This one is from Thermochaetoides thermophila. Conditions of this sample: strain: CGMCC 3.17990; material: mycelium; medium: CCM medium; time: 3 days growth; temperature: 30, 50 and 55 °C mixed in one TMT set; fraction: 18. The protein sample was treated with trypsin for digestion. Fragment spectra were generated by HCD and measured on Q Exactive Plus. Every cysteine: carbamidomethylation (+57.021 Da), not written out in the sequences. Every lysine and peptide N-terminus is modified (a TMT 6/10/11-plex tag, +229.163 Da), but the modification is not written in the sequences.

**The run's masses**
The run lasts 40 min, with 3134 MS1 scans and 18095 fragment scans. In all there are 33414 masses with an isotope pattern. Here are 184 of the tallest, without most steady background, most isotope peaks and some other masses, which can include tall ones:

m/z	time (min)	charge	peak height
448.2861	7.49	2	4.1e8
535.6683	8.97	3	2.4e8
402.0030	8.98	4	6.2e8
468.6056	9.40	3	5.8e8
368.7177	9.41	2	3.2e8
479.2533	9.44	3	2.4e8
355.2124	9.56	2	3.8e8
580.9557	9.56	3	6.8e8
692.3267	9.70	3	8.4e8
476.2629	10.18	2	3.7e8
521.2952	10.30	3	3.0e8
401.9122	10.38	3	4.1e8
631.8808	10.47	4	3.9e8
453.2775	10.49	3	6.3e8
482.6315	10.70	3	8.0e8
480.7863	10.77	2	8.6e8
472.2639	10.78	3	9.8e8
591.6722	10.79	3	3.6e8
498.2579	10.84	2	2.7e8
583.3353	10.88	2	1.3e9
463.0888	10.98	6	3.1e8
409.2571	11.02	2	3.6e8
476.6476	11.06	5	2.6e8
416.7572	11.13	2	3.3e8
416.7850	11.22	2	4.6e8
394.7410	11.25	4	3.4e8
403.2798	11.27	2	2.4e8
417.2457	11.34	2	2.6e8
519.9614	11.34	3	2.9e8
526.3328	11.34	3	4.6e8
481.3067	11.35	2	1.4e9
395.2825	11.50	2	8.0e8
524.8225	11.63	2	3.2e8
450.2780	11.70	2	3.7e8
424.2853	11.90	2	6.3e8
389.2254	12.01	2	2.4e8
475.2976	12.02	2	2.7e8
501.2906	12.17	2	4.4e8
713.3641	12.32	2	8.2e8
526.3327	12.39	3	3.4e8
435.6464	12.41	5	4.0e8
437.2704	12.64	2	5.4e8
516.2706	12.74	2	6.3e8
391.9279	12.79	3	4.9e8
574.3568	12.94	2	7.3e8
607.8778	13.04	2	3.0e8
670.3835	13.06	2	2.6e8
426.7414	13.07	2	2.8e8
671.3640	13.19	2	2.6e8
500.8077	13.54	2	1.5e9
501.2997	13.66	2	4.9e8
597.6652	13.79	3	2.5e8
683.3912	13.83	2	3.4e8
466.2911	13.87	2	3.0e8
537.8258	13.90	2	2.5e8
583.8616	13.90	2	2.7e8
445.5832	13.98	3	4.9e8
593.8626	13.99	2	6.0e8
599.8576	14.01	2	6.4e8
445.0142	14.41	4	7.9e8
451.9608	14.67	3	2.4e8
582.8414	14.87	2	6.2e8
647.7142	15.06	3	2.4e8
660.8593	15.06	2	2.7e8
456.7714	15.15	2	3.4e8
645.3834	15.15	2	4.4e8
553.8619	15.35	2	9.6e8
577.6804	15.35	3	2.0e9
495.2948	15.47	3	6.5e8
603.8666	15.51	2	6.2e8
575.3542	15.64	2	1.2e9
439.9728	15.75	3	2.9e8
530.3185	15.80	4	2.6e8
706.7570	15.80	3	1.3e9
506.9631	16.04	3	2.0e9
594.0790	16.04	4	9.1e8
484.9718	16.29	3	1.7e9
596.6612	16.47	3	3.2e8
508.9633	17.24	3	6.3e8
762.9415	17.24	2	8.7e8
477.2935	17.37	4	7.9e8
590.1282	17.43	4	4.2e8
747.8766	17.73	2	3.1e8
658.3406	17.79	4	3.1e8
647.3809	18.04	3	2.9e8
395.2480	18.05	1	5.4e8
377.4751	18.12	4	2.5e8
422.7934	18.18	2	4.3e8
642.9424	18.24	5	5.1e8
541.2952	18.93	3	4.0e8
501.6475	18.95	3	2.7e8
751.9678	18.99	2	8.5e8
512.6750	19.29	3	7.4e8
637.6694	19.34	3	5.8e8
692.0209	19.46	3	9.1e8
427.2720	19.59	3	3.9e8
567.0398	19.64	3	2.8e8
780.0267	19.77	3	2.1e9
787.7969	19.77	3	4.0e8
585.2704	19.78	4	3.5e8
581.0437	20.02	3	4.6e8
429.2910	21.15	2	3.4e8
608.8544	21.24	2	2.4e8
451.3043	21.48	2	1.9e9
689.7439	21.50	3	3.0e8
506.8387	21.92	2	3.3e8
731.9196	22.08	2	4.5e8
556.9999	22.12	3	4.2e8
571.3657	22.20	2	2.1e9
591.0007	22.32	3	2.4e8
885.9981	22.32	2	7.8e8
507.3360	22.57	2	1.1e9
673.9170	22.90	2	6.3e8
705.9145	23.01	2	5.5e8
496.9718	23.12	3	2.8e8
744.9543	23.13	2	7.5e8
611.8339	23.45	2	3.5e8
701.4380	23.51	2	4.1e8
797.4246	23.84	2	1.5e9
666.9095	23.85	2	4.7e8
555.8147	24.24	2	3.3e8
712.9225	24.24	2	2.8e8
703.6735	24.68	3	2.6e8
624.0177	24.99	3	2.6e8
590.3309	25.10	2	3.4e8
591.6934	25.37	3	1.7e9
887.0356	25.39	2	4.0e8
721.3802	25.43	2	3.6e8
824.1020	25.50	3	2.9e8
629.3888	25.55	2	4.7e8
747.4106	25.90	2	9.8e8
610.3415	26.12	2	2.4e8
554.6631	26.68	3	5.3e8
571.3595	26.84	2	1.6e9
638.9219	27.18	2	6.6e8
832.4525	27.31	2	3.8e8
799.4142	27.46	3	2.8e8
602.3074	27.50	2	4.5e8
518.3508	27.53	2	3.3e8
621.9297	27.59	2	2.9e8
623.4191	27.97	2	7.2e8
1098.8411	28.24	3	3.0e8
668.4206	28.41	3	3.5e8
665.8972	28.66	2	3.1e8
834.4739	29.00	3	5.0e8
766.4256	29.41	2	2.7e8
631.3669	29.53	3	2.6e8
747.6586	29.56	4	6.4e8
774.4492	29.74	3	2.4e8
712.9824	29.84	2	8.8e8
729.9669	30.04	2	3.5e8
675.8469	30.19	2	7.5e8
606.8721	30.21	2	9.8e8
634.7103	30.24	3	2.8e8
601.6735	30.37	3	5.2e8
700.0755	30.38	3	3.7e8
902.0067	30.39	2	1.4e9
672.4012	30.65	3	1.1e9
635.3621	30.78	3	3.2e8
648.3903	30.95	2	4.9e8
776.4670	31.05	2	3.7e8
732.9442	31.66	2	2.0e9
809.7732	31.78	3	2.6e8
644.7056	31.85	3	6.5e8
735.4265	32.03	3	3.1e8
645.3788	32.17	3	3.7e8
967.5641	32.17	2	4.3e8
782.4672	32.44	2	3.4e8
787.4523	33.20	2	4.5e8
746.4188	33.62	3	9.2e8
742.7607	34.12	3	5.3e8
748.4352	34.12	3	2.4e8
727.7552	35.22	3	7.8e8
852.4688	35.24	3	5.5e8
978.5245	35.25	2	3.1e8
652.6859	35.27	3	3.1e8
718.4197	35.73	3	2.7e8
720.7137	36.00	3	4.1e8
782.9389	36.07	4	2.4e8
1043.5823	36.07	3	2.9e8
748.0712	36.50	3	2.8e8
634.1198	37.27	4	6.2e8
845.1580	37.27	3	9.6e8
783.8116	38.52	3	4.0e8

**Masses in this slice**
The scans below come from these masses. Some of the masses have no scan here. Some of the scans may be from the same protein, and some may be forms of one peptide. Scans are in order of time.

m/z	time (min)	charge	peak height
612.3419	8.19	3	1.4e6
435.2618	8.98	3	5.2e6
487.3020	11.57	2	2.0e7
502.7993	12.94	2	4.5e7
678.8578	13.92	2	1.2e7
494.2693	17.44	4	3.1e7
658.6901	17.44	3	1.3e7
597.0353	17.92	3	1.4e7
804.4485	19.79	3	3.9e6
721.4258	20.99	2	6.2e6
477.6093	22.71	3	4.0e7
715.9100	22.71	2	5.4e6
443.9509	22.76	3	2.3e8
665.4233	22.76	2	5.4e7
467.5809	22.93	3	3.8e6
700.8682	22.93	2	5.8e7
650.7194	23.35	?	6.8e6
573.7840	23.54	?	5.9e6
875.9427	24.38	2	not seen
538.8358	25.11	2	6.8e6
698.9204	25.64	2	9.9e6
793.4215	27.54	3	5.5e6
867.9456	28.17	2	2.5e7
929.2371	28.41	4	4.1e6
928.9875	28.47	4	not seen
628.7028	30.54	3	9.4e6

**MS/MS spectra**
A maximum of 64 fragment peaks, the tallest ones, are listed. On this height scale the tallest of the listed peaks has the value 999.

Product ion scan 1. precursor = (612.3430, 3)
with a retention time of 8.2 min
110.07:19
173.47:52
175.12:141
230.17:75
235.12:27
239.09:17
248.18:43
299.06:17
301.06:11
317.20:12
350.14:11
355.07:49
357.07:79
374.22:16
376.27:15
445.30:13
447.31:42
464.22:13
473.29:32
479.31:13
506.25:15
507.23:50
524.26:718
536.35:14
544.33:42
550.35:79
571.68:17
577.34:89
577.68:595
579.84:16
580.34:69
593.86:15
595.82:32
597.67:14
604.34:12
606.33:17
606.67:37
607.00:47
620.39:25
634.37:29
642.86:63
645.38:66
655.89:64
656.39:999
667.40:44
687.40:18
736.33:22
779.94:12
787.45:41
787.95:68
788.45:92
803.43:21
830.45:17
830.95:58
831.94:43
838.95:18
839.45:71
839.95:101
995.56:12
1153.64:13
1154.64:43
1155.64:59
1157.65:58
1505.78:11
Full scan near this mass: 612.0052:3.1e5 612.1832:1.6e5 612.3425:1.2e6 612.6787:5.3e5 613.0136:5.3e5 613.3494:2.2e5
Rank 1: SGVATPKPDPHDR - 0.99
Source protein: non-specific serine/threonine protein kinase (CTHT_0054760, G0SBT9, Chaetomium thermophilum)
Fragment ions:
| m/z | ion |
|---|---|
| 656.39 | b_9++ |
| 524.26 | y_4 |
| 175.12 | y_1 |
| 550.35 | b_7++ |
| 230.17 | intact tag |
| 645.38 | b_5 |
| 830.95 | b_12++ |
| 507.23 | y_4-NH3 |
| 607.00 | p-NH3+++ 13C |
| 667.40 | int(PKPD) |
| 544.33 | b_4 |
| 606.67 | p-NH3+++ |
| 595.82 | y_8++ |
| 473.29 | b_3 |
| 235.12 | int(PH) |
| 736.33 | y_6 |
| 110.07 | imm. H |
| 374.22 | b_2 |
| 506.25 | y_4-H2O |
| 445.30 | a_3 |
| 317.20 | b_1 |
| 350.14 | int(DPH) |

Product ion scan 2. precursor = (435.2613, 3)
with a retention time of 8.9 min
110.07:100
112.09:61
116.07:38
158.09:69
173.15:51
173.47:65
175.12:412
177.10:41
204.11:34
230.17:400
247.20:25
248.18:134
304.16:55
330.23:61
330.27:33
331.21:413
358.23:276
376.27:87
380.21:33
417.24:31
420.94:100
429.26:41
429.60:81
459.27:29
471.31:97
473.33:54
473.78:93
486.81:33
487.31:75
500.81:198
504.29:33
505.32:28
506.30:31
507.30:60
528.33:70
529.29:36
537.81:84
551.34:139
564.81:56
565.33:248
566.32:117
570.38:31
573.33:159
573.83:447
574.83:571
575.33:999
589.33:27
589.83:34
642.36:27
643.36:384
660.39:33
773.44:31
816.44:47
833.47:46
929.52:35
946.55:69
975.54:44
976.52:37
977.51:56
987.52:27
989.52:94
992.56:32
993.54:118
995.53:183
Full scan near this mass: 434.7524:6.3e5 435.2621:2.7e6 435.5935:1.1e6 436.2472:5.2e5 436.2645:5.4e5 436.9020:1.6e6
Rank 1: QLGDKER - 0.99
Source protein: MIP18 family-like domain-containing protein (CTHT_0054910, G0SBV3, Chaetomium thermophilum)
Fragment ions:
| m/z | ion |
|---|---|
| 331.21 | y_3++ |
| 175.12 | y_1 |
| 230.17 | intact tag |
| 643.36 | b_4 |
| 358.23 | b_1 |
| 565.33 | b_6++ |
| 500.81 | b_5++ |
| 471.31 | b_2 |
| 473.78 | y_6++ |
| 528.33 | b_3 |
| 158.09 | y_1-NH3 |
| 946.55 | y_6 |
| 112.09 | imm. R-NH3 |
| 330.23 | a_1 |
| 304.16 | y_2 |
| 816.44 | y_5-NH3 |
| 833.47 | y_5 |
| 429.26 | p-H2O+++ |
| 929.52 | y_6-NH3 |
| 380.21 | y_4-NH3++ |
| 417.24 | y_5++ |

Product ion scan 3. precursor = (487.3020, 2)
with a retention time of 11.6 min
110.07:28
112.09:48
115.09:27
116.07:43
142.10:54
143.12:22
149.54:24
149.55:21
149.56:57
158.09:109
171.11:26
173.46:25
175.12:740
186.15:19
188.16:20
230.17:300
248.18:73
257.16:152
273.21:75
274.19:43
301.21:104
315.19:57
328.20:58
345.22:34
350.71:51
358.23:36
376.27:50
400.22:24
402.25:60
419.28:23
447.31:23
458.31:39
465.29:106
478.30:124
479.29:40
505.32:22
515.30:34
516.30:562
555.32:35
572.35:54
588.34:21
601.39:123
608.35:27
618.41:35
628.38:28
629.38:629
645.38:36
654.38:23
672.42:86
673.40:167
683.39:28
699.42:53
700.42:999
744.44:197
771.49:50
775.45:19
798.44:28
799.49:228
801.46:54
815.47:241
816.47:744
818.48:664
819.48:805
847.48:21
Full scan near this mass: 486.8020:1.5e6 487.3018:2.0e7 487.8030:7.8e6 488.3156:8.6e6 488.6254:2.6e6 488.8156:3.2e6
Rank 1: ATNLAVR - 0.99
Source protein: Guanine nucleotide-exchange factor SEC12 (CTHT_0024240, G0S5B7, Chaetomium thermophilum)
Fragment ions:
| m/z | ion |
|---|---|
| 700.42 | b_5 |
| 175.12 | y_1 |
| 629.38 | b_4 |
| 516.30 | b_3 |
| 230.17 | intact tag |
| 799.49 | b_6 |
| 673.40 | y_6 |
| 257.16 | y_2-NH3 |
| 478.30 | p-H2O++ |
| 601.39 | a_4 |
| 158.09 | y_1-NH3 |
| 301.21 | b_1 |
| 672.42 | a_5 |
| 273.21 | a_1 |
| 402.25 | b_2 |
| 328.20 | y_3-NH3 |
| 572.35 | y_5 |
| 771.49 | a_6 |
| 112.09 | imm. R-NH3 |
| 274.19 | y_2 |
| 458.31 | y_4 |
| 555.32 | y_5-NH3 |
| 345.22 | y_3 |
| 683.39 | b_5-NH3 |
| 171.11 | int(AV) |
| 400.22 | int(TNLA) |
| 143.12 | int(AV-CO) |

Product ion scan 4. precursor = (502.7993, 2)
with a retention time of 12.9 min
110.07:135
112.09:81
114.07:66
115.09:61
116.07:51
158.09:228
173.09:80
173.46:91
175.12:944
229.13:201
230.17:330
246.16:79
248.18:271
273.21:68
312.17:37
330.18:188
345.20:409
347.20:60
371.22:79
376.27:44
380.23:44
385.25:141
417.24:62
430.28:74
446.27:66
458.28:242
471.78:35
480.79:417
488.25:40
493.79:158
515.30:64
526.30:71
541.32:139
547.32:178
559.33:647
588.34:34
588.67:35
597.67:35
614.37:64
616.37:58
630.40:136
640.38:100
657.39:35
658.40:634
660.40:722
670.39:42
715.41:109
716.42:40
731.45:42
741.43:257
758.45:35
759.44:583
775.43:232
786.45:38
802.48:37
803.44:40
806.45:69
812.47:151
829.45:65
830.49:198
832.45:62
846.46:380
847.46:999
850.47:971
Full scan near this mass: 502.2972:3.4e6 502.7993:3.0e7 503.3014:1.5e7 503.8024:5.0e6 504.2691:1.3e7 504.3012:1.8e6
Rank 1: DITVTAR - 0.99
Source protein: Small nuclear ribonucleoprotein Sm D3 (CTHT_0065260, G0SG70, Chaetomium thermophilum)
Fragment ions:
| m/z | ion |
|---|---|
| 175.12 | y_1 |
| 660.40 | y_6 |
| 559.33 | b_3 |
| 658.40 | b_4 |
| 759.44 | b_5 |
| 345.20 | b_1 |
| 230.17 | intact tag |
| 741.43 | b_5-H2O |
| 458.28 | b_2 |
| 158.09 | y_1-NH3 |
| 229.13 | y_2-NH3 |
| 830.49 | b_6 |
| 330.18 | y_3-NH3 |
| 547.32 | y_5 |
| 493.79 | p-H2O++ |
| 812.47 | b_6-H2O |
| 541.32 | b_3-H2O |
| 630.40 | a_4 |
| 640.38 | b_4-H2O |
| 112.09 | imm. R-NH3 |
| 173.09 | int(TA) |
| 246.16 | y_2 |
| 430.28 | a_2 |
| 446.27 | y_4 |
| 347.20 | y_3 |
| 731.45 | a_5 |
| 802.48 | a_6 |

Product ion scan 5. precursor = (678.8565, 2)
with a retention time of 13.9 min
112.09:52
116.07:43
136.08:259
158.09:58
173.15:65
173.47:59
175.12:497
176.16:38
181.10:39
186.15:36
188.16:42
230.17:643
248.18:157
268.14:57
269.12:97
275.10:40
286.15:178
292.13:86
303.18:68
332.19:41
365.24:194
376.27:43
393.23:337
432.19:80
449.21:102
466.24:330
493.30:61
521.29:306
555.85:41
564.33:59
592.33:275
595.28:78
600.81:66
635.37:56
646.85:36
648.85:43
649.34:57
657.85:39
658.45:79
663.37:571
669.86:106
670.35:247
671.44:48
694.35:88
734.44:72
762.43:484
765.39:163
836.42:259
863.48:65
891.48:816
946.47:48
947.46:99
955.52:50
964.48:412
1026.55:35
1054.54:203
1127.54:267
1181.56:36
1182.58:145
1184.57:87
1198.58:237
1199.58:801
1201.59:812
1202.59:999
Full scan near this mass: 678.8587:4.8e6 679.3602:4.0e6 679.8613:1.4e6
Rank 1: YQAAVEYQR - 0.99
Source protein: Guanine nucleotide-exchange factor SEC12 (CTHT_0024240, G0S5B7, Chaetomium thermophilum)
Fragment ions:
| m/z | ion |
|---|---|
| 891.48 | b_6 |
| 230.17 | intact tag |
| 663.37 | b_4 |
| 175.12 | y_1 |
| 762.43 | b_5 |
| 964.48 | y_8 |
| 393.23 | b_1 |
| 466.24 | y_3 |
| 521.29 | b_2 |
| 592.33 | b_3 |
| 136.08 | imm. Y |
| 836.42 | y_7 |
| 670.35 | p-NH3++ |
| 1054.54 | b_7 |
| 365.24 | a_1 |
| 286.15 | y_2-NH3 |
| 765.39 | y_6 |
| 669.86 | p-H2O++ |
| 449.21 | y_3-NH3 |
| 947.46 | y_8-NH3 |
| 694.35 | y_5 |
| 292.13 | int(YQ) |
| 595.28 | y_4 |
| 734.44 | a_5 |
| 303.18 | y_2 |
| 863.48 | a_6 |
| 493.30 | a_2 |
| 564.33 | a_3 |
| 158.09 | y_1-NH3 |
| 635.37 | a_4 |
| 112.09 | imm. R-NH3 |
| 946.47 | y_8-H2O |
| 1026.55 | a_7 |

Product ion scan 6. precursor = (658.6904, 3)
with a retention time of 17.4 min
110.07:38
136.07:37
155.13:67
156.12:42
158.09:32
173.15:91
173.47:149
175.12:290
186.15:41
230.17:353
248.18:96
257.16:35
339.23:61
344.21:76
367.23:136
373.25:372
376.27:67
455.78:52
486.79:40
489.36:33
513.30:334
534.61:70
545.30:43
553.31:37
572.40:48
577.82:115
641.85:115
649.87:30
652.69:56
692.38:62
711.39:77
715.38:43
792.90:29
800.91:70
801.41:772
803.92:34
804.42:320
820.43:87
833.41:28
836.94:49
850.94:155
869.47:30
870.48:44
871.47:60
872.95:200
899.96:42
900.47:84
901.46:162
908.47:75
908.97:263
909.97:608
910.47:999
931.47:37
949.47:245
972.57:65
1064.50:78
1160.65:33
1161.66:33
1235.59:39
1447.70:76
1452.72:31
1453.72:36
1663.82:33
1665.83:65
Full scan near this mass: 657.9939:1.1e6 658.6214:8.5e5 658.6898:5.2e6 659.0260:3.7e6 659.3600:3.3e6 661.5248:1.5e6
Rank 1: HWKDEQFGDVVR - 0.99
Source protein: Putative FAD binding protein (CTHT_0003860, G0RZR1, Chaetomium thermophilum)
Fragment ions:
| m/z | ion |
|---|---|
| 801.41 | b_9++ |
| 373.25 | y_3 |
| 230.17 | intact tag |
| 513.30 | b_4++ |
| 804.42 | y_11++ |
| 175.12 | y_1 |
| 949.47 | y_8 |
| 850.94 | b_10++ |
| 367.23 | b_1 |
| 577.82 | b_5++ |
| 641.85 | b_6++ |
| 820.43 | y_7 |
| 900.47 | b_11++ |
| 1064.50 | y_9 |
| 711.39 | y_10++ |
| 692.38 | y_6 |
| 339.23 | a_1 |
| 652.69 | p-H2O+++ |
| 455.78 | b_3++ |
| 715.38 | b_7++ |
| 545.30 | y_5 |
| 110.07 | imm. H |
| 553.31 | b_2 |
| 931.47 | y_8-H2O |
| 257.16 | y_2-NH3 |
| 158.09 | y_1-NH3 |
| 792.90 | b_9-NH3++ |

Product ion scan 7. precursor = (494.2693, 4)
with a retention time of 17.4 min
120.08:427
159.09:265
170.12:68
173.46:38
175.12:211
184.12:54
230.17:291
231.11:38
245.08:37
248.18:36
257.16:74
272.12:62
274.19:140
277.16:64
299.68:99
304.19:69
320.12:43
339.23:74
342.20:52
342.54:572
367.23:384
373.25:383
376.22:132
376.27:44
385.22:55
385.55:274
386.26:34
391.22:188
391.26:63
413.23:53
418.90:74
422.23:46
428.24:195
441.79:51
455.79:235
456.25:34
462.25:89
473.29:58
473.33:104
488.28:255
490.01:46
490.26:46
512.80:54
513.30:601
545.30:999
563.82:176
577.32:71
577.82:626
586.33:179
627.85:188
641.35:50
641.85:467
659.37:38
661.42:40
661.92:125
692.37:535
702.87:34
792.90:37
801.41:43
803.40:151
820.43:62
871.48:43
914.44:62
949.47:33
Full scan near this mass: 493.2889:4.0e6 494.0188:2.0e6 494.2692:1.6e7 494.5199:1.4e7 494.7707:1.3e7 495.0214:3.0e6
The same neutral mass as scan 6, at another charge and at about the same time. The peaks in common include scan 6's b_6++, b_9++, y_1, y_3, y_5, y_6, y_7 and y_8.
Rank 1: HWKDEQFGDVVR - 0.99
Source protein: Putative FAD binding protein (CTHT_0003860, G0RZR1, Chaetomium thermophilum)
Fragment ions:
| m/z | ion |
|---|---|
| 545.30 | y_5 |
| 577.82 | b_5++ |
| 513.30 | b_4++ |
| 342.54 | b_4+++ |
| 692.37 | y_6 |
| 641.85 | b_6++ |
| 120.08 | imm. F |
| 367.23 | b_1 |
| 373.25 | y_3 |
| 230.17 | intact tag |
| 385.55 | b_5+++ |
| 159.09 | imm. W |
| 488.28 | y_4 |
| 455.79 | b_3++ |
| 175.12 | y_1 |
| 428.24 | b_6+++ |
| 803.40 | y_7-NH3 |
| 274.19 | y_2 |
| 257.16 | y_2-NH3 |
| 339.23 | a_1 |
| 304.19 | b_3+++ |
| 277.16 | b_2++ |
| 272.12 | int(GDV) |
| 820.43 | y_7 |
| 473.29 | int(KD) |
| 184.12 | b_1++ |
| 490.01 | p-NH3++++ |
| 490.26 | p-NH3++++ 13C |
| 801.41 | b_9++ |
| 320.12 | int(FGD) |
| 659.37 | int(WKD) |
| 792.90 | b_9-NH3++ |
| 245.08 | int(DE) |
| 702.87 | y_10-NH3++ |
| 949.47 | y_8 |

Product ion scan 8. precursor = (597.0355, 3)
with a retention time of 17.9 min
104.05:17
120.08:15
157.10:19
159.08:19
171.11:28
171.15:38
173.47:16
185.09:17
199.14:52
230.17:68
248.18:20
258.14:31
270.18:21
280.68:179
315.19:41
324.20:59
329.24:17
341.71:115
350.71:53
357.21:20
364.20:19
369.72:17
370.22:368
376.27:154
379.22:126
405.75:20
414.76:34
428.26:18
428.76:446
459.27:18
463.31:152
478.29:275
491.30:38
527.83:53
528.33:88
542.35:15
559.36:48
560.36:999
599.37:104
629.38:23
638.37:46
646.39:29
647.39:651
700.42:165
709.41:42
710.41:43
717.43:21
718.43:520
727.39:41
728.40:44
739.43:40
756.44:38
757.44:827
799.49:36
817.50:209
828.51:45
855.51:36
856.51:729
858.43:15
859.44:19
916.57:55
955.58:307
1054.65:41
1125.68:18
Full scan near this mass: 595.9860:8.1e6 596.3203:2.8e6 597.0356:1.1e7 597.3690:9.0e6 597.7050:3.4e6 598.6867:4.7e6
Rank 1: ATNLAVRGLTPSK as its M+3 isotope - 0.98
Source protein: Guanine nucleotide-exchange factor SEC12 (CTHT_0024240, G0S5B7, Chaetomium thermophilum)
Fragment ions:
| m/z | ion |
|---|---|
| 560.36 | y_3 |
| 280.68 | y_3++ |
| 700.42 | b_5 |
| 376.27 | y_1 |
| 463.31 | y_2 |
| 230.17 | intact tag |
| 799.49 | b_6 |
| 629.38 | b_4 |
| 1125.68 | b_9 |
| 542.35 | y_3-H2O |

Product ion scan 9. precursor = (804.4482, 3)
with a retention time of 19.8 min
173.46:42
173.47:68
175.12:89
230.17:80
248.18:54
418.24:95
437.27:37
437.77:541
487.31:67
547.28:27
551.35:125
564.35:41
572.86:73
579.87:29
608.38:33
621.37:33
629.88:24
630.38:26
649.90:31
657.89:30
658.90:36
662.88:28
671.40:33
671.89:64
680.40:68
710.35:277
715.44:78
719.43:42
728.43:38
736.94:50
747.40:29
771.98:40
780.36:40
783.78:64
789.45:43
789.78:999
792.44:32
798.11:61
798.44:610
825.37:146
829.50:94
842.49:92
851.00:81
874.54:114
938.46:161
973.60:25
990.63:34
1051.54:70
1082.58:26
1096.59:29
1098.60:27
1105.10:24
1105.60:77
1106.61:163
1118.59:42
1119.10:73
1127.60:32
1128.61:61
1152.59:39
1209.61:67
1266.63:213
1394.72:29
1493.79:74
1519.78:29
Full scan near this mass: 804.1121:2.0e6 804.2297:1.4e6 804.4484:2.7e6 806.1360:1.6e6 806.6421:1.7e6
Rank 1: not identified

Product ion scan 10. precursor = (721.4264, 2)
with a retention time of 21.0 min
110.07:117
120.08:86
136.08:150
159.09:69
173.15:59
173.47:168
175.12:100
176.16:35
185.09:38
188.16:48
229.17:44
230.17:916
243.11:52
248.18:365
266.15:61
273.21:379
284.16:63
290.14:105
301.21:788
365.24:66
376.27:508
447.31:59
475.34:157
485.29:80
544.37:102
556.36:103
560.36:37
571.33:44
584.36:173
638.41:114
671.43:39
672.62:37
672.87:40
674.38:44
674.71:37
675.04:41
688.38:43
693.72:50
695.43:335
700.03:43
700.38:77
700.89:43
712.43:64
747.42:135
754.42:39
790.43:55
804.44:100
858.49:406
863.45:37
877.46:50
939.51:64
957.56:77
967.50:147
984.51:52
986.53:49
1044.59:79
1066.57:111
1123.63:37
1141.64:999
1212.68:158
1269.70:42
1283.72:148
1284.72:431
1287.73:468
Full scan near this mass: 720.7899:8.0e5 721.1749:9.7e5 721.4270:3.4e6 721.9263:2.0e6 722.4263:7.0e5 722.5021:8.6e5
Rank 1: APSVYGYVK - 0.99
Source protein: CRAL-TRIO domain-containing protein (CTHT_0016350, G0S286, Chaetomium thermophilum)
Fragment ions:
| m/z | ion |
|---|---|
| 1141.64 | y_8 |
| 230.17 | intact tag |
| 301.21 | b_1 |
| 376.27 | y_1 |
| 858.49 | y_5 |
| 273.21 | a_1 |
| 695.43 | y_4 |
| 584.36 | b_4 |
| 475.34 | y_2 |
| 136.08 | imm. Y |
| 967.50 | b_7 |
| 747.42 | b_5 |
| 638.41 | y_3 |
| 1066.57 | b_8 |
| 556.36 | a_4 |
| 804.44 | b_6 |
| 485.29 | b_3 |
| 1044.59 | y_7 |
| 957.56 | y_6 |
| 712.43 | p-H2O++ |
| 939.51 | a_7 |
| 284.16 | int(PSV) |
| 266.15 | int(PSV-H2O) |
| 571.33 | y_8++ |
| 185.09 | int(PS) |
| 1123.63 | y_8-H2O |

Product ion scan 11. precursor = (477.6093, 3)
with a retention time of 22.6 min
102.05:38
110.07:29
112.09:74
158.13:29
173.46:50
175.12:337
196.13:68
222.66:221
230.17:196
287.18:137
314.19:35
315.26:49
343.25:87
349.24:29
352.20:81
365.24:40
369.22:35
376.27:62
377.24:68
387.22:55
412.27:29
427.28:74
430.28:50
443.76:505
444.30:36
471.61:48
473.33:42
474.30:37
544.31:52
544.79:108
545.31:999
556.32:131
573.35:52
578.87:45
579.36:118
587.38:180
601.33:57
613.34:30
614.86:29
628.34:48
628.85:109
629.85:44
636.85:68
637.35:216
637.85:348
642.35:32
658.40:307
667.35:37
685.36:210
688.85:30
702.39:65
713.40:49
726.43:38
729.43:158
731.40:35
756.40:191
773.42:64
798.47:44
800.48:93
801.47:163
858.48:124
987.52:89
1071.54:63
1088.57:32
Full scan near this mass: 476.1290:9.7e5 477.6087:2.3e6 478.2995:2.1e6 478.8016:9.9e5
Rank 1: ISDIAEELRR - 0.99
Source protein: Protein kinase C-like (CTHT_0037100, G0S7P8, Chaetomium thermophilum)
Fragment ions:
| m/z | ion |
|---|---|
| 545.31 | b_3 |
| 443.76 | y_7++ |
| 175.12 | y_1 |
| 658.40 | b_4 |
| 222.66 | y_3++ |
| 685.36 | y_5-NH3 |
| 230.17 | intact tag |
| 756.40 | y_6-NH3 |
| 729.43 | b_5 |
| 287.18 | y_4++ |
| 556.32 | y_4-NH3 |
| 858.48 | b_6 |
| 628.85 | b_9++ |
| 544.79 | y_9++ |
| 987.52 | b_7 |
| 343.25 | b_1 |
| 427.28 | y_3-NH3 |
| 112.09 | imm. R-NH3 |
| 702.39 | y_5 |
| 773.42 | y_6 |
| 1071.54 | y_9-NH3 |
| 387.22 | y_6++ |
| 573.35 | y_4 |
| 430.28 | b_2 |
| 315.26 | a_1 |
| 471.61 | p-H2O+++ |
| 102.05 | imm. E |
| 444.30 | y_3 |
| 314.19 | y_2-NH3 |
| 1088.57 | y_9 |
| 412.27 | b_2-H2O |

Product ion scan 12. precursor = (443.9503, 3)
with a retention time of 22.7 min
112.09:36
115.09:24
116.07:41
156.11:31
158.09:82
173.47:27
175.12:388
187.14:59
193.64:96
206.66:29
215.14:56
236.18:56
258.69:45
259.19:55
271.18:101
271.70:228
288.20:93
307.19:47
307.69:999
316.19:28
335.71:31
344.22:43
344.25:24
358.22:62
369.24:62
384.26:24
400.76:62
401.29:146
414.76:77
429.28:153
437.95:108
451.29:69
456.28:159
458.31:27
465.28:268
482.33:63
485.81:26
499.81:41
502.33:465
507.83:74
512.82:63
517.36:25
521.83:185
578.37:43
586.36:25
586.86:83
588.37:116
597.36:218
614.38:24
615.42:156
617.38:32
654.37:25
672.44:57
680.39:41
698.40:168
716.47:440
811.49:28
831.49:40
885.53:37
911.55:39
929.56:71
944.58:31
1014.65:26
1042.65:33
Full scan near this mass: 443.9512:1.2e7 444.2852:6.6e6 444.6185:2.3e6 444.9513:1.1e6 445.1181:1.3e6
Rank 1: RLDTLTLLR - 0.99
Source protein: CRAL-TRIO domain-containing protein (CTHT_0016350, G0S286, Chaetomium thermophilum)
Fragment ions:
| m/z | ion |
|---|---|
| 307.69 | b_3++ |
| 502.33 | y_4 |
| 716.47 | y_6 |
| 175.12 | y_1 |
| 465.28 | b_6++ |
| 597.36 | b_3-NH3 |
| 521.83 | b_7++ |
| 698.40 | b_4-NH3 |
| 456.28 | b_6-H2O++ |
| 615.42 | y_5 |
| 401.29 | y_3 |
| 437.95 | p-H2O+++ |
| 271.18 | y_2-NH3 |
| 193.64 | b_1++ |
| 288.20 | y_2 |
| 158.09 | y_1-NH3 |
| 414.76 | b_5++ |
| 929.56 | b_6 |
| 482.33 | b_2-NH3 |
| 512.82 | b_7-H2O++ |
| 358.22 | b_4++ |
| 187.14 | int(TL-CO) |
| 215.14 | int(TL) |
| 578.37 | b_8++ |
| 831.49 | y_7 |
| 911.55 | b_6-H2O |
| 112.09 | imm. R-NH3 |
| 1042.65 | b_7 |
| 944.58 | y_8 |
| 316.19 | int(TLT) |
| 811.49 | b_5-NH3 |
| 1014.65 | a_7 |
| 384.26 | y_3-NH3 |
| 614.38 | b_3 |

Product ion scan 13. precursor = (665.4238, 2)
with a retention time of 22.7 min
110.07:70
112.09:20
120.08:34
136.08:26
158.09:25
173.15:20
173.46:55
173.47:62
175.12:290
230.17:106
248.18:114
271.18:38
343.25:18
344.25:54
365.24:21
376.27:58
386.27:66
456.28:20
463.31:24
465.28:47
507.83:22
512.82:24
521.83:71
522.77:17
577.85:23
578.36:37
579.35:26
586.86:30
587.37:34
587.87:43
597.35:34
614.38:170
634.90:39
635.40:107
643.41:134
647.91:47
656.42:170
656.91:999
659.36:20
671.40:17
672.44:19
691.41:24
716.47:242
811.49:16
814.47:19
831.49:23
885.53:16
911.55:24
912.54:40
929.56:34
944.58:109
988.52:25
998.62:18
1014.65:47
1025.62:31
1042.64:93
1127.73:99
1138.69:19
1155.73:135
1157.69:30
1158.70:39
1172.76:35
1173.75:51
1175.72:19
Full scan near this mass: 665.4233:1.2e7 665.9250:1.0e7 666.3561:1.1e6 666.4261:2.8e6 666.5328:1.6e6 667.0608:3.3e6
The same neutral mass as scan 12, in a different charge state and at about the same time. The peaks in common include scan 12's b_6++, b_7, b_7++, b_8++, y_1, y_6, y_7 and y_8.
Rank 1: RLDTLTLLR - 0.99
Source protein: CRAL-TRIO domain-containing protein (CTHT_0016350, G0S286, Chaetomium thermophilum)
Fragment ions:
| m/z | ion |
|---|---|
| 656.91 | p-NH3++ |
| 175.12 | y_1 |
| 716.47 | y_6 |
| 656.42 | p-H2O++ |
| 614.38 | b_3 |
| 1155.73 | b_8 |
| 944.58 | y_8 |
| 230.17 | intact tag |
| 1127.73 | a_8 |
| 1042.64 | b_7 |
| 521.83 | b_7++ |
| 386.27 | b_1 |
| 465.28 | b_6++ |
| 1014.65 | a_7 |
| 912.54 | b_6-NH3 |
| 271.18 | y_2-NH3 |
| 578.36 | b_8++ |
| 597.35 | b_3-NH3 |
| 929.56 | b_6 |
| 1025.62 | b_7-NH3 |
| 158.09 | y_1-NH3 |
| 512.82 | b_7-H2O++ |
| 911.55 | b_6-H2O |
| 831.49 | y_7 |
| 456.28 | b_6-H2O++ |
| 112.09 | imm. R-NH3 |
| 1138.69 | b_8-NH3 |
| 814.47 | y_7-NH3 |
| 811.49 | b_5-NH3 |

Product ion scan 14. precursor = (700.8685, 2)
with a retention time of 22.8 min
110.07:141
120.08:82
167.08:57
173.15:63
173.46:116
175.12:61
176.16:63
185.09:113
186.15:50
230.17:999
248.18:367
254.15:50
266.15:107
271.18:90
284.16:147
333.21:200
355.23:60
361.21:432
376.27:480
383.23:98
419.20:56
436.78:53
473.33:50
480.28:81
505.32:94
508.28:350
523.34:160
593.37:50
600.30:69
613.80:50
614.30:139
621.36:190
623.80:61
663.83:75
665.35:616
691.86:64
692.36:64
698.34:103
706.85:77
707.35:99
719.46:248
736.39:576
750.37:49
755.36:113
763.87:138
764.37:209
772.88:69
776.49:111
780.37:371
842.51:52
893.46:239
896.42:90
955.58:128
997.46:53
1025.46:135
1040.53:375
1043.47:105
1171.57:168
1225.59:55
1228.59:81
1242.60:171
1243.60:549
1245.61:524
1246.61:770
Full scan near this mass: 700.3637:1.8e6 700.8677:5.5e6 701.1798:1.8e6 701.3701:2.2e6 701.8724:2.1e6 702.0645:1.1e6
Rank 1: MFIDCEK - 0.99
Source protein: CRAL-TRIO domain-containing protein (CTHT_0016350, G0S286, Chaetomium thermophilum)
Fragment ions:
| m/z | ion |
|---|---|
| 230.17 | intact tag |
| 665.35 | y_3 |
| 736.39 | b_4 |
| 376.27 | y_1 |
| 361.21 | b_1 |
| 1040.53 | y_6 |
| 780.37 | y_4 |
| 508.28 | b_2 |
| 893.46 | y_5 |
| 333.21 | a_1 |
| 621.36 | b_3 |
| 1025.46 | b_6 |
| 505.32 | y_2 |
| 896.42 | b_5 |
| 120.08 | imm. F |
| 480.28 | a_2 |
| 692.36 | p-H2O++ 13C |
| 691.86 | p-H2O++ |
| 593.37 | a_3 |

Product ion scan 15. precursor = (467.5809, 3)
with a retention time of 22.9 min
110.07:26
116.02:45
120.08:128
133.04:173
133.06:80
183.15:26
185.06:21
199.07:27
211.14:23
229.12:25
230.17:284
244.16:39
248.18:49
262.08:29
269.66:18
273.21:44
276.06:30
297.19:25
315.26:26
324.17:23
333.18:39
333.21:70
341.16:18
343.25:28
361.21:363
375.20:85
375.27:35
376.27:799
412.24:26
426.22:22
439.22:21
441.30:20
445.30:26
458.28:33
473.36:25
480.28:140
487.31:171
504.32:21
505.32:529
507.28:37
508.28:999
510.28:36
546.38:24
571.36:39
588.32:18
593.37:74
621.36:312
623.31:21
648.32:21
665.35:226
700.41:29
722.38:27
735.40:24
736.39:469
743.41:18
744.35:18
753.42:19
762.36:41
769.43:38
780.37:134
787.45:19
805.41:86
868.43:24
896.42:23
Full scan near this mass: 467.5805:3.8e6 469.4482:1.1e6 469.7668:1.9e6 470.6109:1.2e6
The same neutral mass as scan 14, at another charge and at about the same time. Recurring here: that scan's b_2, b_3, b_4, b_5, y_1, y_2, y_3 and y_4.
Rank 1: MFIDCEK - 0.99
Source protein: CRAL-TRIO domain-containing protein (CTHT_0016350, G0S286, Chaetomium thermophilum)
Fragment ions:
| m/z | ion |
|---|---|
| 508.28 | b_2 |
| 376.27 | y_1 |
| 505.32 | y_2 |
| 736.39 | b_4 |
| 361.21 | b_1 |
| 621.36 | b_3 |
| 230.17 | intact tag |
| 665.35 | y_3 |
| 133.04 | imm. C(cam) |
| 487.31 | y_2-H2O |
| 480.28 | a_2 |
| 780.37 | y_4 |
| 120.08 | imm. F |
| 593.37 | a_3 |
| 333.21 | a_1 |
| 762.36 | y_4-H2O |
| 333.18 | y_3++ |
| 244.16 | y_2-H2O++ |
| 276.06 | int(DC) |
| 229.12 | int(ID) |
| 868.43 | a_5 |
| 324.17 | y_3-H2O++ |
| 896.42 | b_5 |
| 648.32 | y_3-NH3 |

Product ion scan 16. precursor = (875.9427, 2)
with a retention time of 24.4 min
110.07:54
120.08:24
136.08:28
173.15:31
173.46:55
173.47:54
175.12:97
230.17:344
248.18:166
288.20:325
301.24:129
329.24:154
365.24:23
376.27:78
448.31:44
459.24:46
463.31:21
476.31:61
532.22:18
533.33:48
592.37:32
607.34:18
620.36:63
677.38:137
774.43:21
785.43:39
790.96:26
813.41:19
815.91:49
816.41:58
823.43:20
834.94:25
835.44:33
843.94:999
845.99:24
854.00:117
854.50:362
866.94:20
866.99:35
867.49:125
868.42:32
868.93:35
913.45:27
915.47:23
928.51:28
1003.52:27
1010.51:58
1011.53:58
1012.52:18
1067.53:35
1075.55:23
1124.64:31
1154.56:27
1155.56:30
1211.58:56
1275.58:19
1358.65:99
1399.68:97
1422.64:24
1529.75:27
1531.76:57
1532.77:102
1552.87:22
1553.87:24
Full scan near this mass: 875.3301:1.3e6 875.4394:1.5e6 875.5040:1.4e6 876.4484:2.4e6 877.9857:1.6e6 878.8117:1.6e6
Rank 1: VFGSGPPGM[+15.9949]ICDLR - 0.99
Source protein: Putative FAD binding protein (CTHT_0003860, G0RZR1, Chaetomium thermophilum)
Fragment ions:
| m/z | ion |
|---|---|
| 843.94 | p-CH4SO++ |
| 230.17 | intact tag |
| 288.20 | y_2 |
| 329.24 | b_1 |
| 677.38 | b_5 |
| 301.24 | a_1 |
| 1358.65 | y_13-CH4SO |
| 175.12 | y_1 |
| 1399.68 | b_12-CH4SO |
| 620.36 | b_4 |
| 476.31 | b_2 |
| 1010.51 | y_9-CH4SO |
| 1211.58 | y_12-CH4SO |
| 533.33 | b_3 |
| 448.31 | a_2 |
| 1067.53 | y_10-CH4SO |
| 592.37 | a_4 |
| 1155.56 | y_11-CH4SO 13C |
| 928.51 | b_8 |
| 1154.56 | y_11-CH4SO |
| 913.45 | y_8-CH4SO |
| 1422.64 | y_13 |
| 120.08 | imm. F |
| 1075.55 | b_9 |
| 774.43 | b_6 |
| 866.94 | p-H2O++ |
| 1275.58 | y_12 |

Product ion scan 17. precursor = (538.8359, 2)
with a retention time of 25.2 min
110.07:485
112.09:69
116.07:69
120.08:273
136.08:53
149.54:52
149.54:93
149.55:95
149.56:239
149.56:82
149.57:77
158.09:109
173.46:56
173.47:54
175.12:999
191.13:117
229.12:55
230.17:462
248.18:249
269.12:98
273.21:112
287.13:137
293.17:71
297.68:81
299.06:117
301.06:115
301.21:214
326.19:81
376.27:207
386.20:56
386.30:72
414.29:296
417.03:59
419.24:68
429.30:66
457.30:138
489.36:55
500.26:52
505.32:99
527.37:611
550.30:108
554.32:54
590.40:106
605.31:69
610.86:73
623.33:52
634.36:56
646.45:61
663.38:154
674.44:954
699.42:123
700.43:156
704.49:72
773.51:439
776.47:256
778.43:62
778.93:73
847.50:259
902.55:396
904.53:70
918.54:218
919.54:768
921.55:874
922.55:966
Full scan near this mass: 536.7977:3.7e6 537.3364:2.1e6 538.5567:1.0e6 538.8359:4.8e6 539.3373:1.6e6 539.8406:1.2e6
Rank 1: ALIFVER - 0.99
Source protein: RNA helicase (CTHT_0009560, G0S0C8, Chaetomium thermophilum)
Fragment ions:
| m/z | ion |
|---|---|
| 175.12 | y_1 |
| 674.44 | b_4 |
| 527.37 | b_3 |
| 230.17 | intact tag |
| 773.51 | b_5 |
| 902.55 | b_6 |
| 414.29 | b_2 |
| 120.08 | imm. F |
| 776.47 | y_6 |
| 301.21 | b_1 |
| 663.38 | y_5 |
| 287.13 | y_2-NH3 |
| 273.21 | a_1 |
| 158.09 | y_1-NH3 |
| 550.30 | y_4 |
| 386.30 | a_2 |
| 112.09 | imm. R-NH3 |
| 646.45 | a_4 |
| 386.20 | y_3-NH3 |
| 229.12 | int(VE) |

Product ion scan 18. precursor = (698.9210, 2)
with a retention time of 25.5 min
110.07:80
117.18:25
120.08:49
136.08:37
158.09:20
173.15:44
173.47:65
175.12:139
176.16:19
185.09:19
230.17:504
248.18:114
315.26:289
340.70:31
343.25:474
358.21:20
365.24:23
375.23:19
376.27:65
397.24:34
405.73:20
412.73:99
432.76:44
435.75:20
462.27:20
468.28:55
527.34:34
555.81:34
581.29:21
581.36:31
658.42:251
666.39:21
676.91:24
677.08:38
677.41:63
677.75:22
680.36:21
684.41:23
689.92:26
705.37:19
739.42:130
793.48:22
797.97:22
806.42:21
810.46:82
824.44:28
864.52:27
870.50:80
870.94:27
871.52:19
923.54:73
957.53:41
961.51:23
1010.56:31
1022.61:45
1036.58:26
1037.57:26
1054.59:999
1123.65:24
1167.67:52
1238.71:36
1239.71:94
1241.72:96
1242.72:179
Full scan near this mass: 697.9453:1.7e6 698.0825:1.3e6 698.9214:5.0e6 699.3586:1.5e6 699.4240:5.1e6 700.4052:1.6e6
Rank 1: LPSPDALVTVR - 0.99
Source protein: MIP18 family-like domain-containing protein (CTHT_0054910, G0SBV3, Chaetomium thermophilum)
Fragment ions:
| m/z | ion |
|---|---|
| 1054.59 | y_10 |
| 230.17 | intact tag |
| 343.25 | b_1 |
| 315.26 | a_1 |
| 658.42 | y_6 |
| 175.12 | y_1 |
| 739.42 | b_5 |
| 810.46 | b_6 |
| 870.50 | y_8 |
| 923.54 | b_7 |
| 1022.61 | b_8 |
| 957.53 | y_9 |
| 527.34 | b_3 |
| 1036.58 | y_10-H2O |
| 689.92 | p-H2O++ |
| 1037.57 | y_10-NH3 |
| 1123.65 | b_9 |
| 581.29 | int(PSPDAL) |
| 358.21 | y_3-NH3 |
| 158.09 | y_1-NH3 |
| 435.75 | y_8++ |
| 185.09 | int(PS) |
| 375.23 | y_3 |

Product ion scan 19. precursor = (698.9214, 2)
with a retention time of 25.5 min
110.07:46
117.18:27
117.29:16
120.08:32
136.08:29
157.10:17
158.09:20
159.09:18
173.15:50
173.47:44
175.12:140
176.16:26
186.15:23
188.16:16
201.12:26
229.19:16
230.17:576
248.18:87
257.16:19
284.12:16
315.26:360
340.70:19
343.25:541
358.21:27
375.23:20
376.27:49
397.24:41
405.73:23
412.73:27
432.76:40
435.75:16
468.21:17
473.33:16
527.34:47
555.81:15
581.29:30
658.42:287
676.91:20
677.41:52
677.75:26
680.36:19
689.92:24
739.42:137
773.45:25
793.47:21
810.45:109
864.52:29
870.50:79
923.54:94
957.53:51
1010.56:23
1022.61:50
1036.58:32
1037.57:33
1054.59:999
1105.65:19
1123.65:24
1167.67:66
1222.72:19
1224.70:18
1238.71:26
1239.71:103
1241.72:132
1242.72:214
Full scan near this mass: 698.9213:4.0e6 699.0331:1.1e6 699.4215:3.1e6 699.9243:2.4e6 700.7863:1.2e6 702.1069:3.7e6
The same precursor as scan 18 and at about the same time. Recurring here: that scan's b_9, y_1, y_3, y_6, y_8, y_8++, y_9 and y_10.
Rank 1: LPSPDALVTVR - 0.99
Source protein: MIP18 family-like domain-containing protein (CTHT_0054910, G0SBV3, Chaetomium thermophilum)
Fragment ions:
| m/z | ion |
|---|---|
| 1054.59 | y_10 |
| 230.17 | intact tag |
| 343.25 | b_1 |
| 315.26 | a_1 |
| 658.42 | y_6 |
| 175.12 | y_1 |
| 739.42 | b_5 |
| 810.45 | b_6 |
| 923.54 | b_7 |
| 870.50 | y_8 |
| 957.53 | y_9 |
| 1022.61 | b_8 |
| 527.34 | b_3 |
| 1037.57 | y_10-NH3 |
| 1036.58 | y_10-H2O |
| 581.29 | int(PSPDAL) |
| 358.21 | y_3-NH3 |
| 201.12 | int(VT) |
| 773.45 | y_7 |
| 1123.65 | b_9 |
| 689.92 | p-H2O++ |
| 375.23 | y_3 |
| 158.09 | y_1-NH3 |
| 257.16 | y_2-NH3 |
| 1222.72 | b_10 |
| 1105.65 | b_9-H2O |
| 468.21 | int(PSPDA) |
| 284.12 | int(PDA) |
| 435.75 | y_8++ |

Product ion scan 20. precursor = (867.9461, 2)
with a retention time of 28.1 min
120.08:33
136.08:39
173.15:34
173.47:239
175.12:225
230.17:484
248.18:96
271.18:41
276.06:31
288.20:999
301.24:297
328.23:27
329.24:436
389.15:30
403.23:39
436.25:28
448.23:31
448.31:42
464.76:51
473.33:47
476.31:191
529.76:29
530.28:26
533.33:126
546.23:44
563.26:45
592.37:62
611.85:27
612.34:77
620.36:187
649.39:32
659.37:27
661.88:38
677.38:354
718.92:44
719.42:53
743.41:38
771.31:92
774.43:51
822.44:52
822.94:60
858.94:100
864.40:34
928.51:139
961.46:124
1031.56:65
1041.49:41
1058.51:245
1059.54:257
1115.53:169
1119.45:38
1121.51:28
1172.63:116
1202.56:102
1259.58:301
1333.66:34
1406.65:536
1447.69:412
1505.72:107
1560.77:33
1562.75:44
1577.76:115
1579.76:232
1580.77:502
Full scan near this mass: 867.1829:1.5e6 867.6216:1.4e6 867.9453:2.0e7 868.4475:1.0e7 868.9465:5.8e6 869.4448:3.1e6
Relative to scan 16, the neutral mass is about 15.99 Da lighter. Recurring here: scan 16's b_2, b_3, b_4, b_5, b_6, b_8, y_1 and y_2. Moved by the same mass: that scan's b_9 to 1059.54, y_12 to 1259.58, y_13 to 1406.65.
Rank 1: VFGSGPPGMICDLR - 0.99
Source protein: Putative FAD binding protein (CTHT_0003860, G0RZR1, Chaetomium thermophilum)
Fragment ions:
| m/z | ion |
|---|---|
| 288.20 | y_2 |
| 1406.65 | y_13 |
| 230.17 | intact tag |
| 329.24 | b_1 |
| 1447.69 | b_12 |
| 677.38 | b_5 |
| 1259.58 | y_12 |
| 301.24 | a_1 |
| 1059.54 | b_9 |
| 1058.51 | y_9 |
| 175.12 | y_1 |
| 476.31 | b_2 |
| 620.36 | b_4 |
| 1115.53 | y_10 |
| 928.51 | b_8 |
| 533.33 | b_3 |
| 961.46 | y_8 |
| 1172.63 | b_10 |
| 1202.56 | y_11 |
| 858.94 | p-H2O++ |
| 1031.56 | a_9 |
| 592.37 | a_4 |
| 774.43 | b_6 |
| 563.26 | y_4 |
| 546.23 | y_4-NH3 |
| 448.31 | a_2 |
| 1041.49 | y_9-NH3 |
| 271.18 | y_2-NH3 |
| 403.23 | y_3 |
| 864.40 | y_7 |
| 120.08 | imm. F |
| 1560.77 | b_13 |
| 649.39 | a_5 |
| 276.06 | int(CD) |
| 389.15 | int(ICD) |
| 529.76 | y_9++ |
| 659.37 | b_5-H2O |

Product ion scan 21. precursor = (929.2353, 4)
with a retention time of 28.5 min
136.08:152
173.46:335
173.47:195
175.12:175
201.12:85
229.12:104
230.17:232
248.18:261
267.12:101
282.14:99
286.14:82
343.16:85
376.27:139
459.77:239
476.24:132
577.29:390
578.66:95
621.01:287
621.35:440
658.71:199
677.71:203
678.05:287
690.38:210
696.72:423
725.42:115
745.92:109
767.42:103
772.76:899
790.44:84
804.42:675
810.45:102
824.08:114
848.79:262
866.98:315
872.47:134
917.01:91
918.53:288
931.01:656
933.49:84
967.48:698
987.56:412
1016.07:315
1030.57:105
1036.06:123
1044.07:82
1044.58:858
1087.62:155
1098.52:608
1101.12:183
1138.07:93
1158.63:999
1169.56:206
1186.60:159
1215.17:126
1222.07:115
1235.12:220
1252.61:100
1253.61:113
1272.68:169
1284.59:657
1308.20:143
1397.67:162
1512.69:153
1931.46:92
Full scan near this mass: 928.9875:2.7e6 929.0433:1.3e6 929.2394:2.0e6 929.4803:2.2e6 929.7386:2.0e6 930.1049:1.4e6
Rank 1: TDKDGRPVYIEQLGGIDLN[+0.9840]AMYNITTAER as its M+1 isotope - 0.90
Source protein: CRAL-TRIO domain-containing protein (CTHT_0016350, G0S286, Chaetomium thermophilum)
Fragment ions:
| m/z | ion |
|---|---|
| 1158.63 | b_17++ |
| 772.76 | b_17+++ |
| 1044.58 | b_15++ |
| 967.48 | y_8 |
| 804.42 | y_7 |
| 1284.59 | y_11 |
| 931.01 | b_12++ |
| 1098.52 | y_9 |
| 621.35 | b_12+++ 13C |
| 696.72 | b_15+++ |
| 987.56 | b_13++ |
| 577.29 | y_5 |
| 1016.07 | b_14++ |
| 866.98 | b_11++ |
| 918.53 | b_4 |
| 621.01 | b_12+++ |
| 678.05 | b_14+++ 13C |
| 848.79 | b_19+++ |
| 459.77 | b_4++ |
| 230.17 | intact tag |
| 690.38 | y_6 |
| 1169.56 | y_10 |
| 677.71 | b_14+++ |
| 658.71 | b_13+++ |
| 1101.12 | b_16++ |
| 175.12 | y_1 |
| 1272.68 | b_19++ |
| 1397.67 | y_12 |
| 1512.69 | y_13 |
| 136.08 | imm. Y |
| 1308.20 | b_20++ |
| 872.47 | b_20+++ |
| 476.24 | y_4 |
| 1215.17 | b_18++ |
| 1036.06 | b_15-NH3++ |
| 745.92 | b_9++ |
| 229.12 | int(ID) |
| 810.45 | b_18+++ |
| 343.16 | int(GGID) |
| 201.12 | int(ID-CO) |
| 286.14 | int(GID) |

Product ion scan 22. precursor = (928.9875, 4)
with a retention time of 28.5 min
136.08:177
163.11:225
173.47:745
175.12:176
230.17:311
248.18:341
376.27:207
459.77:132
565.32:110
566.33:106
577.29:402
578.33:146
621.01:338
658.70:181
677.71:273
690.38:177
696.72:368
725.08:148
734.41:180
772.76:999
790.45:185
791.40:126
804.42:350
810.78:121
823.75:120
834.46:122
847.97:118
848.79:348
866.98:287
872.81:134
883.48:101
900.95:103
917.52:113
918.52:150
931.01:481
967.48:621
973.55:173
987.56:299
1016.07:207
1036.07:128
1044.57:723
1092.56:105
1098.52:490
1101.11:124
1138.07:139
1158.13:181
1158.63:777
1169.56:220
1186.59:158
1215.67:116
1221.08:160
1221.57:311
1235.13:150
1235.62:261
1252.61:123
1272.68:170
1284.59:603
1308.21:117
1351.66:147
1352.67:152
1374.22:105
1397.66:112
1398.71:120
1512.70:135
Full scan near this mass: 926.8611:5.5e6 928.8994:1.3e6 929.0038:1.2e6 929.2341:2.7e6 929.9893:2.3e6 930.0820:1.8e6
Rank 1: TDKDGRPVYIEQLGGIDLN[+0.9840]AMYNITTAER - 0.98
Source protein: CRAL-TRIO domain-containing protein (CTHT_0016350, G0S286, Chaetomium thermophilum)
Fragment ions:
| m/z | ion |
|---|---|
| 772.76 | b_17+++ |
| 1158.63 | b_17++ |
| 1044.57 | b_15++ |
| 967.48 | y_8 |
| 1284.59 | y_11 |
| 1098.52 | y_9 |
| 931.01 | b_12++ |
| 577.29 | y_5 |
| 696.72 | b_15+++ |
| 804.42 | y_7 |
| 848.79 | b_19+++ |
| 621.01 | b_12+++ |
| 230.17 | intact tag |
| 987.56 | b_13++ |
| 866.98 | b_11++ |
| 677.71 | b_14+++ |
| 1169.56 | y_10 |
| 1016.07 | b_14++ |
| 658.70 | b_13+++ |
| 734.41 | b_16+++ |
| 136.08 | imm. Y |
| 690.38 | y_6 |
| 175.12 | y_1 |
| 1272.68 | b_19++ |
| 918.52 | b_4 |
| 578.33 | b_11+++ |
| 1512.70 | y_13 |
| 459.77 | b_4++ |
| 1036.07 | b_15-NH3++ |
| 1101.11 | b_16++ |
| 1308.21 | b_20++ |
| 1397.66 | y_12 |
| 566.33 | b_6++ |

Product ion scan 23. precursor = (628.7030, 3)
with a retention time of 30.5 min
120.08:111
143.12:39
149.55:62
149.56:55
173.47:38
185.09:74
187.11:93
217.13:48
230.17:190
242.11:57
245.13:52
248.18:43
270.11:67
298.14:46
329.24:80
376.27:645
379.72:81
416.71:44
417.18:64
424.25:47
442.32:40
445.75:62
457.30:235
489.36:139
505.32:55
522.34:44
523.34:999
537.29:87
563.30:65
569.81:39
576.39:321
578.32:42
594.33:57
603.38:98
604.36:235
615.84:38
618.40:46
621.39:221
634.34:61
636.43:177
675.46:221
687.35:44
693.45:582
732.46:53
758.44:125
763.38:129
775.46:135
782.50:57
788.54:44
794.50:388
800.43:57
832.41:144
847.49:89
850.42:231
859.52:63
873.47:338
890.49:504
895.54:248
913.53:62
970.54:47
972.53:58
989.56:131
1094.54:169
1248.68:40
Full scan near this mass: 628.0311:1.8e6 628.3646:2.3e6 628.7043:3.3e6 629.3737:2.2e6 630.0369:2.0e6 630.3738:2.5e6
Rank 1: TTMAESPFIVSLK as its M+2 isotope - 0.90
Source protein: non-specific serine/threonine protein kinase (CTHT_0054760, G0SBT9, Chaetomium thermophilum)
Fragment ions:
| m/z | ion |
|---|---|
| 376.27 | y_1 |
| 576.39 | y_3 |
| 850.42 | b_6 |
| 675.46 | y_4 |
| 230.17 | intact tag |
| 1094.54 | b_8 |
| 832.41 | b_6-H2O |
| 489.36 | y_2 |
| 763.38 | b_5 |
| 120.08 | imm. F |
| 563.30 | b_3 |
| 634.34 | b_4 |
| 788.54 | y_5 |

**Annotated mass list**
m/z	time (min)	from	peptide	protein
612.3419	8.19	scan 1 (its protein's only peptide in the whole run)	SGVATPKPDPHDR	non-specific serine/threonine protein kinase (G0SBT9) (rests on one peptide)
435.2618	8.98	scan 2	QLGDKER	MIP18 family-like domain-containing protein (G0SBV3)
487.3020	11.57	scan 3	ATNLAVR	Guanine nucleotide-exchange factor SEC12 (G0S5B7)
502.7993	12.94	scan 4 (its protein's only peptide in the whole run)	DITVTAR	Small nuclear ribonucleoprotein Sm D3 (G0SG70) (rests on one peptide)
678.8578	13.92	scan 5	YQAAVEYQR	Guanine nucleotide-exchange factor SEC12 (G0S5B7)
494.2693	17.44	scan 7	HWKDEQFGDVVR	Putative FAD binding protein (G0RZR1)
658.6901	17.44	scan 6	HWKDEQFGDVVR	Putative FAD binding protein (G0RZR1)
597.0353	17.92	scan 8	ATNLAVRGLTPSK as its M+3 isotope	Guanine nucleotide-exchange factor SEC12 (G0S5B7)
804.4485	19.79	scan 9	unknown	-
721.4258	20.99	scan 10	APSVYGYVK	CRAL-TRIO domain-containing protein (G0S286)
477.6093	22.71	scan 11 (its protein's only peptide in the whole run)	ISDIAEELRR	Protein kinase C-like (G0S7P8) (rests on one peptide)
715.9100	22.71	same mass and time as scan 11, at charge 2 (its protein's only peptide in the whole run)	ISDIAEELRR	Protein kinase C-like (G0S7P8) (rests on one peptide)
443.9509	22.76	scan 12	RLDTLTLLR	CRAL-TRIO domain-containing protein (G0S286)
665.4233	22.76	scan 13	RLDTLTLLR	CRAL-TRIO domain-containing protein (G0S286)
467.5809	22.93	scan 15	MFIDCEK	CRAL-TRIO domain-containing protein (G0S286)
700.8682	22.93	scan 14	MFIDCEK	CRAL-TRIO domain-containing protein (G0S286)
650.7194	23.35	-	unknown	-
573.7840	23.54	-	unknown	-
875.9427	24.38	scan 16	VFGSGPPGM[+15.9949]ICDLR	Putative FAD binding protein (G0RZR1)
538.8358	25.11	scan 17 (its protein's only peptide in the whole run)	ALIFVER	RNA helicase (G0S0C8) (rests on one peptide)
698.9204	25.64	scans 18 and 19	LPSPDALVTVR	MIP18 family-like domain-containing protein (G0SBV3)
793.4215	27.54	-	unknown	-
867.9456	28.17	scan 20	VFGSGPPGMICDLR	Putative FAD binding protein (G0RZR1)
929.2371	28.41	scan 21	TDKDGRPVYIEQLGGIDLN[+0.9840]AMYNITTAER as its M+1 isotope	CRAL-TRIO domain-containing protein (G0S286)
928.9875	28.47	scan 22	TDKDGRPVYIEQLGGIDLN[+0.9840]AMYNITTAER	CRAL-TRIO domain-containing protein (G0S286)
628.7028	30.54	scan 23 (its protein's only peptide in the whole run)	TTMAESPFIVSLK as its M+2 isotope	non-specific serine/threonine protein kinase (G0SBT9) (rests on one peptide)

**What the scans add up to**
- Scans 1 and 23: 2 peptides of non-specific serine/threonine protein kinase (CTHT_0054760, G0SBT9, Chaetomium thermophilum). These scans cover residues 30-42 and 565-577 of its 911 residues.
- Scans 2, 18 and 19: 2 peptides of MIP18 family-like domain-containing protein (CTHT_0054910, G0SBV3, Chaetomium thermophilum). These scans cover residues 109-119 and 171-177 of its 199 residues.
- Scans 3, 5 and 8: 3 peptides of Guanine nucleotide-exchange factor SEC12 (CTHT_0024240, G0S5B7, Chaetomium thermophilum). These scans cover residues 332-344 and 534-542 of its 629 residues.
- Scans 6, 7, 16 and 20: 2 peptides of Putative FAD binding protein (CTHT_0003860, G0RZR1, Chaetomium thermophilum). These scans cover residues 363-374 and 597-610 of its 640 residues.
- Scans 10, 12, 13, 14, 15, 21 and 22: 4 peptides of CRAL-TRIO domain-containing protein (CTHT_0016350, G0S286, Chaetomium thermophilum). These scans cover residues 58-66, 81-87, 120-148 and 193-201 of its 341 residues.